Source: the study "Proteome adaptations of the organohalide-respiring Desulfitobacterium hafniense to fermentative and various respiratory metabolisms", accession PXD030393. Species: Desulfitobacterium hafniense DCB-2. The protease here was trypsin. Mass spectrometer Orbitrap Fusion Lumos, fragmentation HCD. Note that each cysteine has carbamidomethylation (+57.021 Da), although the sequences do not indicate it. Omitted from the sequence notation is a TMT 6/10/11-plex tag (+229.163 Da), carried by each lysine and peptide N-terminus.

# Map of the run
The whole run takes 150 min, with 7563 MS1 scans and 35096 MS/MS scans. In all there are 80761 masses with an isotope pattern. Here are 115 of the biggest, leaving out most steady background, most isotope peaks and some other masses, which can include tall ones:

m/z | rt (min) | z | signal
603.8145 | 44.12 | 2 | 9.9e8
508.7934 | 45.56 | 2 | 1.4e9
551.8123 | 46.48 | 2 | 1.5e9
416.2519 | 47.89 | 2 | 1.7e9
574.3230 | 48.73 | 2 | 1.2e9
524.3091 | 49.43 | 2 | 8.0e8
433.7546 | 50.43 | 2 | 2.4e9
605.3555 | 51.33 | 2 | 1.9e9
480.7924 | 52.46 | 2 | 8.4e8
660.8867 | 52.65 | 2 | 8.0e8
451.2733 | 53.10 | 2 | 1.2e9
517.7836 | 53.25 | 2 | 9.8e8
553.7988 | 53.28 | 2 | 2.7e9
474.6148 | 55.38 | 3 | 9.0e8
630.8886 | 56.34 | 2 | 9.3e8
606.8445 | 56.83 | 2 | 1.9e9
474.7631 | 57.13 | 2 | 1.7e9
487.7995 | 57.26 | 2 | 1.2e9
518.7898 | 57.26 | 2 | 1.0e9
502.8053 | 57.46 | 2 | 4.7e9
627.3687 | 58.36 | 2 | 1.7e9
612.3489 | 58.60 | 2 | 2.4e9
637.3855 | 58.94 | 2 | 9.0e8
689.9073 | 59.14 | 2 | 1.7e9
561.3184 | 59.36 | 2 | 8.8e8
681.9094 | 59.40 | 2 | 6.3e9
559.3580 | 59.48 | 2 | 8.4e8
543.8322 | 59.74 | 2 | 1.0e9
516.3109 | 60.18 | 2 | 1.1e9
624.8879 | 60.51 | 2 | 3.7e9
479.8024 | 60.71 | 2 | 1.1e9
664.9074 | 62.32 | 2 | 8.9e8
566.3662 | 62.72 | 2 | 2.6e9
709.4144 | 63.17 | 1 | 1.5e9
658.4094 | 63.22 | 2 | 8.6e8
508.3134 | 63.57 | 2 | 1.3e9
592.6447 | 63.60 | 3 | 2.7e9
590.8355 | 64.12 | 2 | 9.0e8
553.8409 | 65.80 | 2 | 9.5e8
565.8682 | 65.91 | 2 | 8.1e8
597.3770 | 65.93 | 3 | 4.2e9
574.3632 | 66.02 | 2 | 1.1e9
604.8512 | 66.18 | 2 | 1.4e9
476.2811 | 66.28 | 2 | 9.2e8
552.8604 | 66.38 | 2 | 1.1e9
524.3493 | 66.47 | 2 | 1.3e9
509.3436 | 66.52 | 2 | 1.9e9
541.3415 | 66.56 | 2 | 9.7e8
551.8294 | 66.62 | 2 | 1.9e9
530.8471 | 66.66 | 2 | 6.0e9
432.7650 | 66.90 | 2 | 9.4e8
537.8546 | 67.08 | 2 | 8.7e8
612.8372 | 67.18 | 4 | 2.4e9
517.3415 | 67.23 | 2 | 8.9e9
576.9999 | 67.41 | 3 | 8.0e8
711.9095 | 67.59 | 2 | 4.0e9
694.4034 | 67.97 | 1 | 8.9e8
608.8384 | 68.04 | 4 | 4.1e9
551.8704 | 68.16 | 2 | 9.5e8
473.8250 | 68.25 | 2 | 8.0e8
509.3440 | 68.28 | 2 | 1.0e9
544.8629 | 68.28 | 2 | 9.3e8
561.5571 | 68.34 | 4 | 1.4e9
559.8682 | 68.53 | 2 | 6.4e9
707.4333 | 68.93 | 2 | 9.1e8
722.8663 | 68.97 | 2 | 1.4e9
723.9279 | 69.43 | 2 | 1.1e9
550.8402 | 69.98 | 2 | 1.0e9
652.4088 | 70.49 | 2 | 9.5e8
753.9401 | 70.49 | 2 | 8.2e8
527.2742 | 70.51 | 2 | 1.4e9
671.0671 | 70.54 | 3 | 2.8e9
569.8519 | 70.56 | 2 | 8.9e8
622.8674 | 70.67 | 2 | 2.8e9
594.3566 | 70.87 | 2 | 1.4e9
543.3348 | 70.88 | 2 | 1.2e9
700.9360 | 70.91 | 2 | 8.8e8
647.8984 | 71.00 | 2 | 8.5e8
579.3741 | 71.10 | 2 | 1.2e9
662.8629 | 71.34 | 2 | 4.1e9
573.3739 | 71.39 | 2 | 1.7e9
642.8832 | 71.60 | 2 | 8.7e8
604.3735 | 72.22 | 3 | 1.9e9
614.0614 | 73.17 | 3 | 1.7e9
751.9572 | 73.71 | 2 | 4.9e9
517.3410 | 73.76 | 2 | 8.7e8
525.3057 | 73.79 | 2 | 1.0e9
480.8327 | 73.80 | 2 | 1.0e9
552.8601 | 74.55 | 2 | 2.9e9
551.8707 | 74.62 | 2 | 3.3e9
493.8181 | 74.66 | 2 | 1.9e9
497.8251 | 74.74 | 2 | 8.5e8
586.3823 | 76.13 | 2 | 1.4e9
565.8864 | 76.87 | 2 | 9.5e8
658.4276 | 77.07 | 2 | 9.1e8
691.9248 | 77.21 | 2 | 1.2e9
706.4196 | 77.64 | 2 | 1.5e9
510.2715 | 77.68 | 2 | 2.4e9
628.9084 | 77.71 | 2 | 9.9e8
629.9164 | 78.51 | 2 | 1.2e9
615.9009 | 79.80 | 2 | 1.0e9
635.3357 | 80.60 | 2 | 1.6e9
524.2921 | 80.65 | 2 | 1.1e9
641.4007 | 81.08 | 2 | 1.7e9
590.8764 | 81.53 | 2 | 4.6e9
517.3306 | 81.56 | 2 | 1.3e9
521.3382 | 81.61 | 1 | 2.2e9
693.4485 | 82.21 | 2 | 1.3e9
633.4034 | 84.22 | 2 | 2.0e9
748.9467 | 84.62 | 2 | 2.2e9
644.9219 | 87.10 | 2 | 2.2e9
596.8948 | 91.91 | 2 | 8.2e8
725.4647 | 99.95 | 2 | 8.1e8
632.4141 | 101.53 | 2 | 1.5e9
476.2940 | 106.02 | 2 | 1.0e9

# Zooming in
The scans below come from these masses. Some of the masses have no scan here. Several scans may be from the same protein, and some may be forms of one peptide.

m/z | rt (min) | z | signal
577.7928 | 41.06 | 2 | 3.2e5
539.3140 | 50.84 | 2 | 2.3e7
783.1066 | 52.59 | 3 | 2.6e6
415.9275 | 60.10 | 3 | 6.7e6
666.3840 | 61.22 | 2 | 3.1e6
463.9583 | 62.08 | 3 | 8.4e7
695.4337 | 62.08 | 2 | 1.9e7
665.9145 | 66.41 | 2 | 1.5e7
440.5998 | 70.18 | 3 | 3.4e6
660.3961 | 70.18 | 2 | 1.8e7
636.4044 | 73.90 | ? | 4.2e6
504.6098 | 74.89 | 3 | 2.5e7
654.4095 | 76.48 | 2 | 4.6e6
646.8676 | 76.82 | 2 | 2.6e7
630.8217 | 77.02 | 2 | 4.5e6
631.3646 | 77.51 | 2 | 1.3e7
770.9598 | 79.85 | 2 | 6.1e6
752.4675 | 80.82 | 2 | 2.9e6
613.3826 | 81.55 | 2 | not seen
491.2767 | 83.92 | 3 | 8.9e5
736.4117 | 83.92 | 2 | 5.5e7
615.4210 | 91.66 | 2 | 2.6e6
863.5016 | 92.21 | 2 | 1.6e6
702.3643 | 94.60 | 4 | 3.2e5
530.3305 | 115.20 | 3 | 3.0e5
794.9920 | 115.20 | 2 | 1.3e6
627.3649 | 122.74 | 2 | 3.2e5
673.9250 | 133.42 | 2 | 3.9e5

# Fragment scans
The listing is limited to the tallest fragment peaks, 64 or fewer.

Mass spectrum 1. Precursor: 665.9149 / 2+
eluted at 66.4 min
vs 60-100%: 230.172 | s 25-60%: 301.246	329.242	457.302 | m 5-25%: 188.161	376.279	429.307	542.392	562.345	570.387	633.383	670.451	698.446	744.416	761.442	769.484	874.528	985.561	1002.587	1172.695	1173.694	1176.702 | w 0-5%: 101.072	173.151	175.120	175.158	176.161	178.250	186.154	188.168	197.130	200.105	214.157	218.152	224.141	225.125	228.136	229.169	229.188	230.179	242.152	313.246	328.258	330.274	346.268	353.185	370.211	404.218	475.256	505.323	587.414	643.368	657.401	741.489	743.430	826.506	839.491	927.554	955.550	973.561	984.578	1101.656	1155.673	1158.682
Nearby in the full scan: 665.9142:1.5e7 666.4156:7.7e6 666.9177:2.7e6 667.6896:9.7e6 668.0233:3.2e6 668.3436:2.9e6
What each peak is: 376.279 y1, 505.323 y2, 562.345 y3, 633.383 y4, 761.442 y5, 874.528 y6, 1002.587 y7, 329.242 b1, 457.302 b2, 570.387 b3, 698.446 b4, 769.484 b5, 826.506 b6, 955.550 b7, 743.430 y5-H2O, 744.416 y5-NH3, 984.578 y7-H2O, 985.561 y7-NH3, 301.246 a1, 429.307 a2, 542.392 a3, 670.451 a4, 741.489 a5, 927.554 a7, 657.401 precursor-NH3 2+, 200.105 QA internal, 214.157 QL-CO internal, 242.152 QL internal, 370.211 QLQ internal, 101.072 imm Q, 230.172 whole tag
ID: VQLQAGEK, secure, 99%
From: Transcriptional regulator, CdaR (Dhaf_4574, B8FWS7)

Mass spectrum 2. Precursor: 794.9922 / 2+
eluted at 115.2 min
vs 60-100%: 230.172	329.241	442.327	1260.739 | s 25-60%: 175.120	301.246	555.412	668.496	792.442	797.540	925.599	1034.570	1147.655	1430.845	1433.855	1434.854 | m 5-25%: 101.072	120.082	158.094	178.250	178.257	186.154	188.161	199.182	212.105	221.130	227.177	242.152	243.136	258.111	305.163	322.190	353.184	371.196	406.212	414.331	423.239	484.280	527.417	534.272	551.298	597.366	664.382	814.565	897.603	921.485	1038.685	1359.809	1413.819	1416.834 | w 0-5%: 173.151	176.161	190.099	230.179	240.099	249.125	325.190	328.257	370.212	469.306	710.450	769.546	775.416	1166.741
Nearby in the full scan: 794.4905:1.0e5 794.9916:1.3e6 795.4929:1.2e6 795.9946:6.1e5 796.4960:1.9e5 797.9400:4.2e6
What each peak is: 175.120 y1, 322.190 y2, 423.239 y3, 551.298 y4, 664.382 y5, 792.442 y6, 921.485 y7, 1034.570 y8, 1147.655 y9, 1260.739 y10, 329.241 b1, 442.327 b2, 555.412 b3, 668.496 b4, 797.540 b5, 925.599 b6, 1038.685 b7, 1166.741 b8, 158.094 y1-NH3, 305.163 y2-NH3, 406.212 y3-NH3, 534.272 y4-NH3, 775.416 y6-NH3, 301.246 a1, 414.331 a2, 527.417 a3, 769.546 a5, 897.603 a6, 199.182 LI-CO internal, 221.130 TF-CO internal, 227.177 LI internal, 240.099 EQ-H2O internal, 242.152 QI internal, 243.136 LE internal, 249.125 TF internal, 258.111 EQ internal, 353.184 LEQ-H2O internal, 370.212 QIQ internal, 371.196 LEQ internal, 469.306 LILE internal, 484.280 ILEQ internal, 101.072 imm Q, 120.082 imm F, 230.172 whole tag
ID: VLILEQIQTFR, secure, 99%
From: SAM-dependent methyltransferase (Dhaf_4215, B8FTY0)

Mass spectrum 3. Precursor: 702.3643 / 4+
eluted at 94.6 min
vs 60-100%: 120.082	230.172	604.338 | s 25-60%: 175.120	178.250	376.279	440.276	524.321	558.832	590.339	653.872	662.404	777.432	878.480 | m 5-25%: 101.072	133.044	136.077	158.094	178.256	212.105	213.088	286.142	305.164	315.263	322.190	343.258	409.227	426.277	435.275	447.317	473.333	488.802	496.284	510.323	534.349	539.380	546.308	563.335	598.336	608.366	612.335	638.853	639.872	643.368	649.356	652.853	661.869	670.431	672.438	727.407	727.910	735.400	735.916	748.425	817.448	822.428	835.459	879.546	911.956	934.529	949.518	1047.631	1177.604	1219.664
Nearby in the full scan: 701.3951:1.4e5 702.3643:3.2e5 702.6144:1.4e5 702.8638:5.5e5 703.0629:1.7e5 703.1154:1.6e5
What each peak is: -
ID: not identified

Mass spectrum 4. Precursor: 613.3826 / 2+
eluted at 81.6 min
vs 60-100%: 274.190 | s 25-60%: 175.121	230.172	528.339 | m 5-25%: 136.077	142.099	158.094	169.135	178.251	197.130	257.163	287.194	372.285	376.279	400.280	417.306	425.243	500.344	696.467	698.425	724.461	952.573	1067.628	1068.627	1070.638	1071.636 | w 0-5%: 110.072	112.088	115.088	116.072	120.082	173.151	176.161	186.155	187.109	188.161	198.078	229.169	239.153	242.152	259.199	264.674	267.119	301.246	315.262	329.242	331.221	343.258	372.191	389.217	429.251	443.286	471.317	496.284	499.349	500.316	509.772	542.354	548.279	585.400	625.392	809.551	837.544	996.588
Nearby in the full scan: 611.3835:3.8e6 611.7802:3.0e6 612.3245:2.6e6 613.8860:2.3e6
What each peak is: 175.121 y1, 274.190 y2, 389.217 y3, 698.425 y6, 287.194 b1, 400.280 b2, 528.339 b3, 625.392 b4, 724.461 b5, 837.544 b6, 952.573 b7, 158.094 y1-NH3, 257.163 y2-NH3, 372.191 y3-NH3, 259.199 a1, 372.285 a2, 500.344 a3, 696.467 a5, 809.551 a6, 169.135 PV-CO internal, 197.130 PV internal, 242.152 LQ internal, 425.243 PVID internal, 112.088 imm R-NH3, 230.172 whole tag
ID: GLQPVIDVR, secure, 99%
From: SAM-dependent methyltransferase (Dhaf_4215, B8FTY0)

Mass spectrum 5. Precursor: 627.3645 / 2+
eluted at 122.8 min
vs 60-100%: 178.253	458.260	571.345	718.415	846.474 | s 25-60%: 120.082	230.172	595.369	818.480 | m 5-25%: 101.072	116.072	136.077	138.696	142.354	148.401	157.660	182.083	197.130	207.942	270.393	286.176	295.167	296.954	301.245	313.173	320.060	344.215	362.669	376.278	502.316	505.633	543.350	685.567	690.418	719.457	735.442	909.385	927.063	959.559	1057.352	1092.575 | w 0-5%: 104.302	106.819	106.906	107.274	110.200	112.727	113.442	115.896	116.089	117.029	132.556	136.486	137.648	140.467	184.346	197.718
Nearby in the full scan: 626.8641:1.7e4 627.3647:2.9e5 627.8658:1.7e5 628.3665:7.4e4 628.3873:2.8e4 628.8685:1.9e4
What each peak is: 182.083 y1, 295.167 y2, 344.215 b1, 458.260 b2, 571.345 b3, 718.415 b4, 846.474 b5, 959.559 b6, 543.350 a3, 690.418 a4, 818.480 a5, 101.072 imm Q, 120.082 imm F, 136.077 imm Y, 230.172 whole tag
ID: NNLFQILY, secure, 99%
From: GP21 protein (Dhaf_4387, B8FVJ0)

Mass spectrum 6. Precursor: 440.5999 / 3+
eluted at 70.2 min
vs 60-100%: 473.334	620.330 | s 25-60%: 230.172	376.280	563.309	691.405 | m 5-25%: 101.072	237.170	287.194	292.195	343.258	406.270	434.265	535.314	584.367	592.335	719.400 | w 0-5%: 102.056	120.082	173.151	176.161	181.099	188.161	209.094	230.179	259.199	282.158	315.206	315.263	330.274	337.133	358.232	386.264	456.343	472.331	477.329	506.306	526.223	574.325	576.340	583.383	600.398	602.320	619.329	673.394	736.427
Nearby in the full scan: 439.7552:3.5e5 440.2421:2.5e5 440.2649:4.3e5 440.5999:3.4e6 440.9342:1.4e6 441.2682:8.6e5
What each peak is: 376.280 y1, 473.334 y2, 237.170 y2 2+, 287.194 b1, 434.265 b2, 563.309 b3, 620.330 b4, 719.400 b5, 583.383 y3-H2O, 584.367 y3-NH3, 602.320 b4-H2O, 259.199 a1, 406.270 a2, 535.314 a3, 592.335 a4, 691.405 a5, 101.072 imm Q, 102.056 imm E, 120.082 imm F, 230.172 whole tag
ID: GFEGVQPK, secure, 99%
From: Methicillin resistance protein (Dhaf_4843, B8FZ86)

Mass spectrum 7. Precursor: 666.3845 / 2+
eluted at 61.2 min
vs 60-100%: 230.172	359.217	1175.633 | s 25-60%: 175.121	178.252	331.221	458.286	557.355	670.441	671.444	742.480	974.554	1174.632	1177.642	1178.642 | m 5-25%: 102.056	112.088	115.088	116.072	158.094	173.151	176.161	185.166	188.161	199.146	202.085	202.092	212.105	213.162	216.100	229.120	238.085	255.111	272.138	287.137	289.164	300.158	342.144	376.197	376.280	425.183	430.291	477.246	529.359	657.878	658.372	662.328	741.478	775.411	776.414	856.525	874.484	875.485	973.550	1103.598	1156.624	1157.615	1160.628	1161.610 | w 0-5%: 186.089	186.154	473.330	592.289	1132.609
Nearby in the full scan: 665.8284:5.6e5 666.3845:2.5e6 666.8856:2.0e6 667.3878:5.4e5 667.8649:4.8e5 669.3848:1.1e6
What each peak is: 175.121 y1, 289.164 y2, 376.197 y3, 477.246 y4, 662.328 y6, 775.411 y7, 874.484 y8, 973.550 y9, 359.217 b1, 458.286 b2, 557.355 b3, 670.441 b4, 741.478 b5, 158.094 y1-NH3, 272.138 y2-NH3, 331.221 a1, 430.291 a2, 529.359 a3, 287.137 ANT internal, 102.056 imm E, 112.088 imm R-NH3, 230.172 whole tag
ID: EVVIANTSNR, secure, 99%
From: Transcriptional regulator, CdaR (Dhaf_4574, B8FWS7)

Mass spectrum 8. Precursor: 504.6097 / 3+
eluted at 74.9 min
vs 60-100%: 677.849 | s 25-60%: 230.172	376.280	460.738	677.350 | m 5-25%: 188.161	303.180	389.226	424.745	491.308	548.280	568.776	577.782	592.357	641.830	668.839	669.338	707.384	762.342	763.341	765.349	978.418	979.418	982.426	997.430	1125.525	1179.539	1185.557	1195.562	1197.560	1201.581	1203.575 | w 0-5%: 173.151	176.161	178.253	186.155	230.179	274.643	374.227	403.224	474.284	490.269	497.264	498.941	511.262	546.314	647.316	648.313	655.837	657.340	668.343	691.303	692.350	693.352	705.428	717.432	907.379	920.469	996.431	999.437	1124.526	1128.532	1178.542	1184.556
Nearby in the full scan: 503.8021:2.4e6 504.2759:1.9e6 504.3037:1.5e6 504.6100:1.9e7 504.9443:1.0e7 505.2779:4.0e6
What each peak is: -
ID: no peptide assigned

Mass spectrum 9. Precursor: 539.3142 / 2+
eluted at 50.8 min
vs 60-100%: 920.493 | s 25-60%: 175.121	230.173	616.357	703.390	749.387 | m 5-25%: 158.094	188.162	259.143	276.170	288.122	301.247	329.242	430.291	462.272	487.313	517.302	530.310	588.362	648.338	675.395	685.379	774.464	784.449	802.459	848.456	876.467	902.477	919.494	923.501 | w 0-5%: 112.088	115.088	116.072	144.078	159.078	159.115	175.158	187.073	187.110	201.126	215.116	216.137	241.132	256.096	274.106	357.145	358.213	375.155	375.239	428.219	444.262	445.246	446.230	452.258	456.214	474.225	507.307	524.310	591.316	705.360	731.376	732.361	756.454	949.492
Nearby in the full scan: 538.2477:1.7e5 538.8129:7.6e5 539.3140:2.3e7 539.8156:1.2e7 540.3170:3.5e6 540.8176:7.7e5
What each peak is: 175.121 y1, 276.170 y2, 375.239 y3, 462.272 y4, 591.316 y5, 648.338 y6, 749.387 y7, 329.242 b1, 430.291 b2, 487.313 b3, 616.357 b4, 703.390 b5, 802.459 b6, 158.094 y1-NH3, 259.143 y2-NH3, 358.213 y3-NH3, 444.262 y4-H2O, 445.246 y4-NH3, 731.376 y7-H2O, 732.361 y7-NH3, 685.379 b5-H2O, 784.449 b6-H2O, 301.247 a1, 588.362 a4, 675.395 a5, 774.464 a6, 530.310 precursor-H2O 2+, 159.078 TG internal, 159.115 SV-CO internal, 187.073 GE internal, 187.110 SV internal, 201.126 VT internal, 256.096 GES-H2O internal, 274.106 GES internal, 288.122 TGE internal, 375.155 TGES internal, 112.088 imm R-NH3, 230.173 whole tag
ID: VTGESVTR, secure, 99%
From: Transcriptional regulator, AraC family (Dhaf_0526, B8FUU7)

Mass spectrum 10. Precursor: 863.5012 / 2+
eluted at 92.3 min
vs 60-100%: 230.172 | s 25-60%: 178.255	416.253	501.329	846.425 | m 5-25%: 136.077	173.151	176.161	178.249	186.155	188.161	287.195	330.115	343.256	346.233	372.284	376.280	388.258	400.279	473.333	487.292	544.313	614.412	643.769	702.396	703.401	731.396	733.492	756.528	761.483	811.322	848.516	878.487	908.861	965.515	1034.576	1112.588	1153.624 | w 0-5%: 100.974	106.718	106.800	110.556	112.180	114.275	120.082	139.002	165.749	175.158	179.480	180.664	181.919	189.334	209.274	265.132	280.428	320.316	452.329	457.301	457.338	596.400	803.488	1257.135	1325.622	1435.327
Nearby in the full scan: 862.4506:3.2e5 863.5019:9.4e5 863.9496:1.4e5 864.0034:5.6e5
What each peak is: 376.280 y1, 878.487 y7, 965.515 y8, 1112.588 y9, 287.195 b1, 400.279 b2, 501.329 b3, 614.412 b4, 761.483 b5, 848.516 b6, 1034.576 b8, 596.400 b4-H2O, 372.284 a2, 473.333 a3, 733.492 a5, 120.082 imm F, 230.172 whole tag
ID: GLTIFSGETGTGK, secure, 99%
From: DNA repair protein RecN (Dhaf_3483, B8FQ40)

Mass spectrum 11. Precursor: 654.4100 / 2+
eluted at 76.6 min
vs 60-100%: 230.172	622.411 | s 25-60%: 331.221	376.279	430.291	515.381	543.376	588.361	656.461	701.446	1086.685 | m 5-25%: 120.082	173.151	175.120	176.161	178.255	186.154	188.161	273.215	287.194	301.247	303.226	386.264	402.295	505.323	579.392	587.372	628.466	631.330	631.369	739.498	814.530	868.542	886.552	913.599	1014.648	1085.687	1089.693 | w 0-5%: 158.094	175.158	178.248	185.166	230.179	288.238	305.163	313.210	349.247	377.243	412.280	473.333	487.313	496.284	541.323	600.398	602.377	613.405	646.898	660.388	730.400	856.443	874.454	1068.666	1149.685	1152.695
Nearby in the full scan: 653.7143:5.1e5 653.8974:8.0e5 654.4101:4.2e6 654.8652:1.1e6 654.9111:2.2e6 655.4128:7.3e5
What each peak is: 376.279 y1, 505.323 y2, 331.221 b1, 430.291 b2, 543.376 b3, 656.461 b4, 487.313 y2-H2O, 588.361 y3-CH4SO, 701.446 y4-CH4SO, 814.530 y5-CH4SO, 913.599 y6-CH4SO, 412.280 b2-H2O, 739.498 b5-CH4SO, 868.542 b6-CH4SO, 303.226 a1, 402.295 a2, 515.381 a3, 628.466 a4, 622.411 precursor-CH4SO 2+, 230.172 whole tag
ID: TVILM(ox)EK, secure, 99%
From: Transcriptional regulator, CdaR (Dhaf_4574, B8FWS7)

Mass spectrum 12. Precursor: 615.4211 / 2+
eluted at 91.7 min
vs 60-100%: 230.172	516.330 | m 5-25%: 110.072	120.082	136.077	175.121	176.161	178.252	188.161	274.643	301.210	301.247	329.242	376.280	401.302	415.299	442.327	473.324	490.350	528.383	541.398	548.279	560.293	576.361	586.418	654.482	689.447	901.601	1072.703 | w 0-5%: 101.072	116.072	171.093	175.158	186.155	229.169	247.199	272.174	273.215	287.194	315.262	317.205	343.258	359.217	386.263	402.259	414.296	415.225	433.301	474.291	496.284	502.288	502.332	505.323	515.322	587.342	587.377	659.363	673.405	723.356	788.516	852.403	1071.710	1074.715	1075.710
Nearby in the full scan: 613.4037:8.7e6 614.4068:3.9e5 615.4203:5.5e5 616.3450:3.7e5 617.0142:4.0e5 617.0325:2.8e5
What each peak is: 376.280 y1, 505.323 y2, 576.361 y3, 689.447 y4, 788.516 y5, 901.601 y6, 329.242 b1, 442.327 b2, 541.398 b3, 654.482 b4, 301.247 a1, 230.172 whole tag
ID: VLVLAEK, secure, 99%
From: Prokaryotic membrane lipoprotein lipid attachment site profile (Dhaf_0975, B8FYE8)

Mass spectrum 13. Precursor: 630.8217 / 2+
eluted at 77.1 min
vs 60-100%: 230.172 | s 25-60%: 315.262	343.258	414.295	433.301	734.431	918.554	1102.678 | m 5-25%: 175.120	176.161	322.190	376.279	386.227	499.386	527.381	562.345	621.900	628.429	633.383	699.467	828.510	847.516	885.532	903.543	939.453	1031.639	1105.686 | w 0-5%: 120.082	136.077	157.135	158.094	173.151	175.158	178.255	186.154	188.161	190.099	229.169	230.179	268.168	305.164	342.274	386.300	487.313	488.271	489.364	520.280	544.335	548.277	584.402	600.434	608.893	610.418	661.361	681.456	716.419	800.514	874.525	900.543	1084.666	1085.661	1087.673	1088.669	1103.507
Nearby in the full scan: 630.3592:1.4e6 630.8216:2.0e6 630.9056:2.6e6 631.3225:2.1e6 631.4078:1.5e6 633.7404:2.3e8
What each peak is: 175.120 y1, 322.190 y2, 548.277 b3, 661.361 b4, 939.453 b6, 158.094 y1-NH3, 305.164 y2-NH3, 520.280 a3, 120.082 imm F, 136.077 imm Y, 230.172 whole tag
ID: GCTLYDFR, probable, 90%
From: Methicillin resistance protein (Dhaf_4843, B8FZ86)

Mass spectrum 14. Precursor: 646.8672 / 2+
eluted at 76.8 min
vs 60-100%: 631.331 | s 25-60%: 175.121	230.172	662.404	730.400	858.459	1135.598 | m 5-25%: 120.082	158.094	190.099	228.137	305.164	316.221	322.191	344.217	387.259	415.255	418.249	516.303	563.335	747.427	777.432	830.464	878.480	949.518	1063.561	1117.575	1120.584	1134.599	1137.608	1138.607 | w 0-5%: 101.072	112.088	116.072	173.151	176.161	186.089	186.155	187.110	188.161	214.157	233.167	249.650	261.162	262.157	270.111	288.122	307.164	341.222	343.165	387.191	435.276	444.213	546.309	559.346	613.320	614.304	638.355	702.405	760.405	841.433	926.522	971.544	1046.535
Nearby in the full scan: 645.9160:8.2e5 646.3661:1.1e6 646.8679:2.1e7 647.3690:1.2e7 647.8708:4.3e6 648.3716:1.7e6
What each peak is: 175.121 y1, 322.191 y2, 435.276 y3, 563.335 y4, 662.404 y5, 777.432 y6, 878.480 y7, 949.518 y8, 344.217 b1, 415.255 b2, 516.303 b3, 631.331 b4, 730.400 b5, 858.459 b6, 971.544 b7, 158.094 y1-NH3, 305.164 y2-NH3, 418.249 y3-NH3, 546.309 y4-NH3, 760.405 y6-NH3, 613.320 b4-H2O, 614.304 b4-NH3, 841.433 b6-NH3, 316.221 a1, 387.259 a2, 702.405 a5, 830.464 a6, 638.355 precursor-NH3 2+, 228.137 VQ internal, 233.167 IF-CO internal, 261.162 IF internal, 270.111 ATD-H2O internal, 288.122 ATD internal, 341.222 VQI internal, 343.165 DVQ internal, 387.191 ATDV internal, 444.213 TDVQ internal, 101.072 imm Q, 112.088 imm R-NH3, 120.082 imm F, 230.172 whole tag
ID: NATDVQIFR, secure, 99%
From: Transcriptional regulator, AbrB family (Dhaf_0065, B8FY29)

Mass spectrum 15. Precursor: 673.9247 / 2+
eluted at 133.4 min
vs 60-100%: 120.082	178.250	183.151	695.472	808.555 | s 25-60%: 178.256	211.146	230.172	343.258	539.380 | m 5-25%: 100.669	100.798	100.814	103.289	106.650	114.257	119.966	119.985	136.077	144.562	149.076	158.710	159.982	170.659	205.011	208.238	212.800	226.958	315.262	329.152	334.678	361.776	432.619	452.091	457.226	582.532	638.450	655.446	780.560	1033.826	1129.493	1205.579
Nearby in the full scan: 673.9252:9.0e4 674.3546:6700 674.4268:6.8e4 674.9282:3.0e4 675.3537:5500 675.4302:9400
What each peak is: 329.152 y2, 343.258 b1, 539.380 b3, 638.450 b4, 695.472 b5, 808.555 b6, 315.262 a1, 780.560 a6, 183.151 IP-CO internal, 211.146 IP internal, 120.082 imm F, 136.077 imm Y, 230.172 whole tag
ID: IPVVGIPIFY, secure, 99%
From: Methicillin resistance protein (Dhaf_4843, B8FZ86)

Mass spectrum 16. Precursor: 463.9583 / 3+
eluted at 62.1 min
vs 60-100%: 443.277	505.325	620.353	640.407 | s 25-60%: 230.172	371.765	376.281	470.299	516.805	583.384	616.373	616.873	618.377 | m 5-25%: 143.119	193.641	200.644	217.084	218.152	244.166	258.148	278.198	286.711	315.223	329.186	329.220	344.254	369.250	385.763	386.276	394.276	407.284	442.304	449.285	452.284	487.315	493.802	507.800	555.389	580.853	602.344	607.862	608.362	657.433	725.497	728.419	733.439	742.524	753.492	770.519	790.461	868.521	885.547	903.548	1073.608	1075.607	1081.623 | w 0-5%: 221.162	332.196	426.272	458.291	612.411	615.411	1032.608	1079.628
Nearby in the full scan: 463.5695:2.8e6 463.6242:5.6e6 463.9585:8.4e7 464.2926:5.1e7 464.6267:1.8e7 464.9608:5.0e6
What each peak is: 376.281 y1, 505.325 y2, 620.353 y3, 733.439 y4, 790.461 y5, 903.548 y6, 386.276 b1, 193.641 b1 2+, 244.166 b2 2+, 657.433 b4, 329.220 b4 2+, 770.519 b5, 385.763 b5 2+, 885.547 b6, 443.277 b6 2+, 507.800 b7 2+, 487.315 y2-H2O, 602.344 y3-H2O, 470.299 b2-NH3, 583.384 b3-NH3, 640.407 b4-NH3, 753.492 b5-NH3, 868.521 b6-NH3, 742.524 a5, 230.172 whole tag
ID: RTLGIDEK, secure, 99%
From: Transcriptional regulator, AbrB family (Dhaf_0065, B8FY29)

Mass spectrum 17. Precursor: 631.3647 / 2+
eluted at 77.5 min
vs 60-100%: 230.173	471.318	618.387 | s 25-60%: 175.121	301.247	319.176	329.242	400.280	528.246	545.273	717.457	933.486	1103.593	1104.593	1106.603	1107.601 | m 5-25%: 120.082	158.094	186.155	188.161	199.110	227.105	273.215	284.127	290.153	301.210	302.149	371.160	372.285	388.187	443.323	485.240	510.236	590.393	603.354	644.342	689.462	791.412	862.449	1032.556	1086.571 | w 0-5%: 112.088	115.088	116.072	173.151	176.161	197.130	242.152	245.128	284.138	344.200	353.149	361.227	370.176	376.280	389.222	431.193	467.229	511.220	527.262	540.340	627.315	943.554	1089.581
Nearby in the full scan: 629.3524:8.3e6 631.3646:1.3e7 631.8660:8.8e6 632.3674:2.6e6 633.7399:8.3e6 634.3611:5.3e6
What each peak is: 175.121 y1, 319.176 y3, 545.273 y5, 644.342 y6, 791.412 y7, 862.449 y8, 933.486 y9, 329.242 b1, 400.280 b2, 471.318 b3, 618.387 b4, 717.457 b5, 943.554 b7, 158.094 y1-NH3, 245.128 y2-NH3, 302.149 y3-NH3, 431.193 y4-NH3, 527.262 y5-H2O, 528.246 y5-NH3, 627.315 y6-NH3, 301.247 a1, 372.285 a2, 443.323 a3, 590.393 a4, 689.462 a5, 197.130 VP internal, 199.110 PE-CO internal, 227.105 PE internal, 284.127 PEG internal, 290.153 AAF internal, 344.200 FVP internal, 371.160 PEGS internal, 389.222 AAFV internal, 112.088 imm R-NH3, 120.082 imm F, 230.173 whole tag
ID: VAAFVPEGSR, secure, 99%
From: SAM-dependent methyltransferase (Dhaf_4215, B8FTY0)

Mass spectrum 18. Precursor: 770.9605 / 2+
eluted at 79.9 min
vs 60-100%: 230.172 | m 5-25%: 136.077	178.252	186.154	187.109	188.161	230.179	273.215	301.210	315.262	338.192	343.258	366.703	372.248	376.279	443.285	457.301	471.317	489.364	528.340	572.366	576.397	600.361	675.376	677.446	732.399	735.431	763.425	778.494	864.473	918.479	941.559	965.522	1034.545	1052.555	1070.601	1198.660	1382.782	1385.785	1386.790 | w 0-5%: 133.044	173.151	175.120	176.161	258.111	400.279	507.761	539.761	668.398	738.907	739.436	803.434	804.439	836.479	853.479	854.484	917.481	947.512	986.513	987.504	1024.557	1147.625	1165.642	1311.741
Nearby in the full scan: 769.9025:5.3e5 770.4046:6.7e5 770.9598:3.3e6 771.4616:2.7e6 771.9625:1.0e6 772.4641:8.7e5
What each peak is: 376.279 y1, 489.364 y2, 576.397 y3, 677.446 y4, 778.494 y5, 941.559 y6, 1070.601 y7, 1198.660 y8, 343.258 b1, 471.317 b2, 600.361 b3, 763.425 b4, 864.473 b5, 965.522 b6, 1052.555 b7, 1165.642 b8, 947.512 b6-H2O, 1034.545 b7-H2O, 1147.625 b8-H2O, 315.262 a1, 572.366 a3, 735.431 a4, 836.479 a5, 1024.557 a7, 258.111 QE internal, 136.077 imm Y, 230.172 whole tag
ID: IQEYTTSIK, secure, 99%
From: SAM-dependent methyltransferase (Dhaf_4215, B8FTY0)

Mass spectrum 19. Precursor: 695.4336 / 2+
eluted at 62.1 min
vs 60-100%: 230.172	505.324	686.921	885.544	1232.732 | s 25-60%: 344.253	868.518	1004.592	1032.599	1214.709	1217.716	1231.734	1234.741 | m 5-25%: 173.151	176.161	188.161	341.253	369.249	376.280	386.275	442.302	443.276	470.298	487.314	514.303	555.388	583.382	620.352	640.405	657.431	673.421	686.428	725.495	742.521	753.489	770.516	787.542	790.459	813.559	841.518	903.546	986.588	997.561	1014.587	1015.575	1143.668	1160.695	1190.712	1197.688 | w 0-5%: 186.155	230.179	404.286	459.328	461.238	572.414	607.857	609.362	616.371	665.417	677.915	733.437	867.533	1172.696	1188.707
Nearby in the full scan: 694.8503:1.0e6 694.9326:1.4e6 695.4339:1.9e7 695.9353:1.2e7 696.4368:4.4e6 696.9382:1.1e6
The same neutral mass as scan 16, at another charge and at about the same time. Shared peaks include scan 16's b6, b6 2+, y1, y2, y3, y4, y5 and y6.
What each peak is: 376.280 y1, 505.324 y2, 620.352 y3, 733.437 y4, 790.459 y5, 903.546 y6, 1004.592 y7, 386.275 b1, 657.431 b4, 770.516 b5, 885.544 b6, 443.276 b6 2+, 1014.587 b7, 487.314 y2-H2O, 986.588 y7-H2O, 470.298 b2-NH3, 583.382 b3-NH3, 640.405 b4-NH3, 753.489 b5-NH3, 867.533 b6-H2O, 868.518 b6-NH3, 997.561 b7-NH3, 459.328 a2, 572.414 a3, 742.521 a5, 686.428 precursor-H2O 2+, 686.921 precursor-NH3 2+, 230.172 whole tag
ID: RTLGIDEK, secure, 99%
From: Transcriptional regulator, AbrB family (Dhaf_0065, B8FY29)

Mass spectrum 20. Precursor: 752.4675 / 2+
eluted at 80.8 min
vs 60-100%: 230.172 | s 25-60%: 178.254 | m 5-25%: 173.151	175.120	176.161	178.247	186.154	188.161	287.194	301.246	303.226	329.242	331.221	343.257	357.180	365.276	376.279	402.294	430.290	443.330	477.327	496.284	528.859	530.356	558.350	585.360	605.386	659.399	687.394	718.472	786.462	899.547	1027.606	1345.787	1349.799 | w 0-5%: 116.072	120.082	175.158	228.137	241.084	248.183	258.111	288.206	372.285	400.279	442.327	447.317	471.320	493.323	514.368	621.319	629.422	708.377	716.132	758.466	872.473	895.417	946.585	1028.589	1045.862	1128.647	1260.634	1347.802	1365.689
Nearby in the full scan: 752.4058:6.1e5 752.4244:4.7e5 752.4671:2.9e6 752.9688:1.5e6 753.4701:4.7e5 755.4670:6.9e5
What each peak is: 376.279 y1, 477.327 y2, 605.386 y3, 718.472 y4, 946.585 y6, 331.221 b1, 430.290 b2, 558.350 b3, 687.394 b4, 786.462 b5, 899.547 b6, 1027.606 b7, 1128.647 b8, 303.226 a1, 402.294 a2, 530.356 a3, 659.399 a4, 758.466 a5, 357.180 VQE internal, 230.172 whole tag
ID: TVQEVLQTK, secure, 99%
From: DNA repair protein RecN (Dhaf_3483, B8FQ40)

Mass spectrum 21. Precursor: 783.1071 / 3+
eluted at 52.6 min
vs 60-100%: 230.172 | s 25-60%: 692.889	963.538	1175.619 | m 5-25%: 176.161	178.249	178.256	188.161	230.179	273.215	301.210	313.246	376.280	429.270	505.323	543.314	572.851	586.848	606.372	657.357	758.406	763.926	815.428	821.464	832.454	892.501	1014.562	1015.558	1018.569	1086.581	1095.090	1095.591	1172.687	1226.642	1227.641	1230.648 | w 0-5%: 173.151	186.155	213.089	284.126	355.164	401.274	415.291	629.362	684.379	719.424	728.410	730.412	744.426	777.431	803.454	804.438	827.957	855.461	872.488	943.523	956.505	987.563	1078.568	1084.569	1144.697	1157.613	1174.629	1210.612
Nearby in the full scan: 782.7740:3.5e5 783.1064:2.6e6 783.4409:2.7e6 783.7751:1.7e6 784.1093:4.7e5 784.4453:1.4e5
What each peak is: 376.280 y1, 505.323 y2, 606.372 y3, 821.464 y5, 892.501 y6, 963.538 y7, 1078.568 y8, 1175.619 y9, 301.210 b1, 429.270 b2, 543.314 b3, 657.357 b4, 758.406 b5, 815.428 b6, 1172.687 b7, 586.848 b7 2+, 692.889 b9 2+, 728.410 b10 2+, 763.926 b11 2+, 827.957 b12 2+, 803.454 y5-H2O, 804.438 y5-NH3, 1157.613 y9-H2O, 684.379 b9-NH3 2+, 273.215 a1, 401.274 a2, 629.362 a4, 730.412 a5, 1144.697 a7, 777.431 precursor-NH3 3+, 213.089 PD internal, 284.126 PDA internal, 355.164 PDAA internal, 415.291 GK internal, 230.172 whole tag
ID: AQNNTGKPDAAQSTQ(deam)K, secure, 99%
From: 60 kDa inner membrane insertion protein (Dhaf_4959, B8G0L5)

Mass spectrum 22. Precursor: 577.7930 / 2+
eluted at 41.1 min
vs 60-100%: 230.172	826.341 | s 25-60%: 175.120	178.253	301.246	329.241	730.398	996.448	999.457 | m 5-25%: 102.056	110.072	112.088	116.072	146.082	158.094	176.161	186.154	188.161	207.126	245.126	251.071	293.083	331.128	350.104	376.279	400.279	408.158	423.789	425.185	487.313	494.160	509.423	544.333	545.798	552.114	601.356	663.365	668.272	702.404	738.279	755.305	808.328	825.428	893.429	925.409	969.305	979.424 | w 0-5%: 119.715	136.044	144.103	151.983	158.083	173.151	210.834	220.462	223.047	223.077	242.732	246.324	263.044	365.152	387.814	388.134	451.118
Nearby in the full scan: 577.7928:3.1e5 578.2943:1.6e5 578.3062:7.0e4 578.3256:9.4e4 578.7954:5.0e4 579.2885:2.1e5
What each peak is: 175.120 y1, 425.185 y3, 668.272 y6, 755.305 y7, 826.341 y8, 329.241 b1, 400.279 b2, 487.313 b3, 544.333 b4, 601.356 b5, 730.398 b6, 893.429 b7, 158.094 y1-NH3, 245.126 y2-NH3, 408.158 y3-NH3, 738.279 y7-NH3, 808.328 y8-H2O, 301.246 a1, 702.404 a6, 331.128 SGGE internal, 350.104 GEM(diox) internal, 102.056 imm E, 112.088 imm R-NH3, 230.172 whole tag
ID: VASGGEM(diox)SR, probable, 90%
From: DNA repair protein RecN (Dhaf_3483, B8FQ40)

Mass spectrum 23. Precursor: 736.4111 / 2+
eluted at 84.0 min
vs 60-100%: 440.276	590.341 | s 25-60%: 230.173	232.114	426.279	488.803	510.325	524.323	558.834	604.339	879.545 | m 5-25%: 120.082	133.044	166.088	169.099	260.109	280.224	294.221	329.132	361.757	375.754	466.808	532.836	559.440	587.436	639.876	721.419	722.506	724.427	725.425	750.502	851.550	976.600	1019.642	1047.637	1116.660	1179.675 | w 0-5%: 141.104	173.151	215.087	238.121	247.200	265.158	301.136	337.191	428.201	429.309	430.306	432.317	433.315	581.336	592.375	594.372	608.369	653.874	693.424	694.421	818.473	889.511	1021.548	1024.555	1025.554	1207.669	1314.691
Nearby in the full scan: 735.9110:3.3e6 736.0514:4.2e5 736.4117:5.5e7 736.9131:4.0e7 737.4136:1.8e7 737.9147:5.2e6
What each peak is: 166.088 y1, 265.158 y2, 587.436 b1, 750.502 b2, 879.545 b3, 976.600 b4, 488.803 b4 2+, 1047.637 b5, 524.323 b5 2+, 1207.669 b6, 604.339 b6 2+, 653.874 b7 2+, 559.440 a1, 722.506 a2, 851.550 a3, 1019.642 a5, 1179.675 a6, 329.132 PAC internal, 428.201 PACV internal, 120.082 imm F, 133.044 imm C(cam), 230.173 whole tag
ID: KYEPACVF, secure, 99%
From: Transcriptional regulator, AbrB family (Dhaf_0065, B8FY29)

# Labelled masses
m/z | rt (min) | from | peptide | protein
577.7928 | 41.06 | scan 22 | VASGGEM(diox)SR | DNA repair protein RecN (B8FQ40)
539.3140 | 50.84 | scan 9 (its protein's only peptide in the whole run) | VTGESVTR | Transcriptional regulator, AraC family (B8FUU7) (rests on one peptide)
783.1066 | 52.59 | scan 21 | AQNNTGKPDAAQSTQ(deam)K | 60 kDa inner membrane insertion protein (B8G0L5)
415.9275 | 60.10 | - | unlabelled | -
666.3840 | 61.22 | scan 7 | EVVIANTSNR | Transcriptional regulator, CdaR (B8FWS7)
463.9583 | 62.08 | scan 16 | RTLGIDEK | Transcriptional regulator, AbrB family (B8FY29)
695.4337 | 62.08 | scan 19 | RTLGIDEK | Transcriptional regulator, AbrB family (B8FY29)
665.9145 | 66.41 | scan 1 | VQLQAGEK | Transcriptional regulator, CdaR (B8FWS7)
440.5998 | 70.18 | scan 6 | GFEGVQPK | Methicillin resistance protein (B8FZ86)
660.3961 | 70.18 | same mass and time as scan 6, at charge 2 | GFEGVQPK | Methicillin resistance protein (B8FZ86)
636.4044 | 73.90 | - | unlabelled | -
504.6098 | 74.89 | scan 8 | unlabelled | -
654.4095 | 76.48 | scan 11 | TVILM(ox)EK | Transcriptional regulator, CdaR (B8FWS7)
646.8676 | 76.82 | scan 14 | NATDVQIFR | Transcriptional regulator, AbrB family (B8FY29)
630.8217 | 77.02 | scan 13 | GCTLYDFR | Methicillin resistance protein (B8FZ86)
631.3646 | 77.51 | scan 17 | VAAFVPEGSR | SAM-dependent methyltransferase (B8FTY0)
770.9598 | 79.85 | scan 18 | IQEYTTSIK | SAM-dependent methyltransferase (B8FTY0)
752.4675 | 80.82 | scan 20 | TVQEVLQTK | DNA repair protein RecN (B8FQ40)
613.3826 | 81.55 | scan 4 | GLQPVIDVR | SAM-dependent methyltransferase (B8FTY0)
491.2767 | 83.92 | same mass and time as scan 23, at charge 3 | KYEPACVF | Transcriptional regulator, AbrB family (B8FY29)
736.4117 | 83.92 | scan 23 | KYEPACVF | Transcriptional regulator, AbrB family (B8FY29)
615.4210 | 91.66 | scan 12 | VLVLAEK | Prokaryotic membrane lipoprotein lipid attachment site profile (B8FYE8)
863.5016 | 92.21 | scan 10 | GLTIFSGETGTGK | DNA repair protein RecN (B8FQ40)
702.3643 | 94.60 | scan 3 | unlabelled | -
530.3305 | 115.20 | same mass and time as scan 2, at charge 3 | VLILEQIQTFR | SAM-dependent methyltransferase (B8FTY0)
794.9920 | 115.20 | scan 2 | VLILEQIQTFR | SAM-dependent methyltransferase (B8FTY0)
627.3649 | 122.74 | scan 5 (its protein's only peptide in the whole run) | NNLFQILY | GP21 protein (B8FVJ0) (rests on one peptide)
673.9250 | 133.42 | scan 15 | IPVVGIPIFY | Methicillin resistance protein (B8FZ86)

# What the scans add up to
- Scans 1, 7 and 11: 3 peptides of Transcriptional regulator, CdaR (Dhaf_4574, B8FWS7). These scans cover residues 37-46, 75-82 and 213-219 of its 407 residues.
- Scans 2, 4, 17 and 18: 4 peptides of SAM-dependent methyltransferase (Dhaf_4215, B8FTY0). These scans cover residues 14-23, 68-76, 216-226 and 244-252 of its 265 residues.
- Scans 6, 13 and 15: 3 peptides of Methicillin resistance protein (Dhaf_4843, B8FZ86). These scans cover residues 67-76, 140-147 and 284-291 of its 360 residues.
- Scans 10, 20 and 22: 3 peptides of DNA repair protein RecN (Dhaf_3483, B8FQ40). These scans cover residues 23-35, 320-328 and 431-439 of its 555 residues.
- Scans 14, 16, 19 and 23: 3 peptides of Transcriptional regulator, AbrB family (Dhaf_0065, B8FY29). These scans cover residues 24-31, 47-54 and 57-65 of its 89 residues.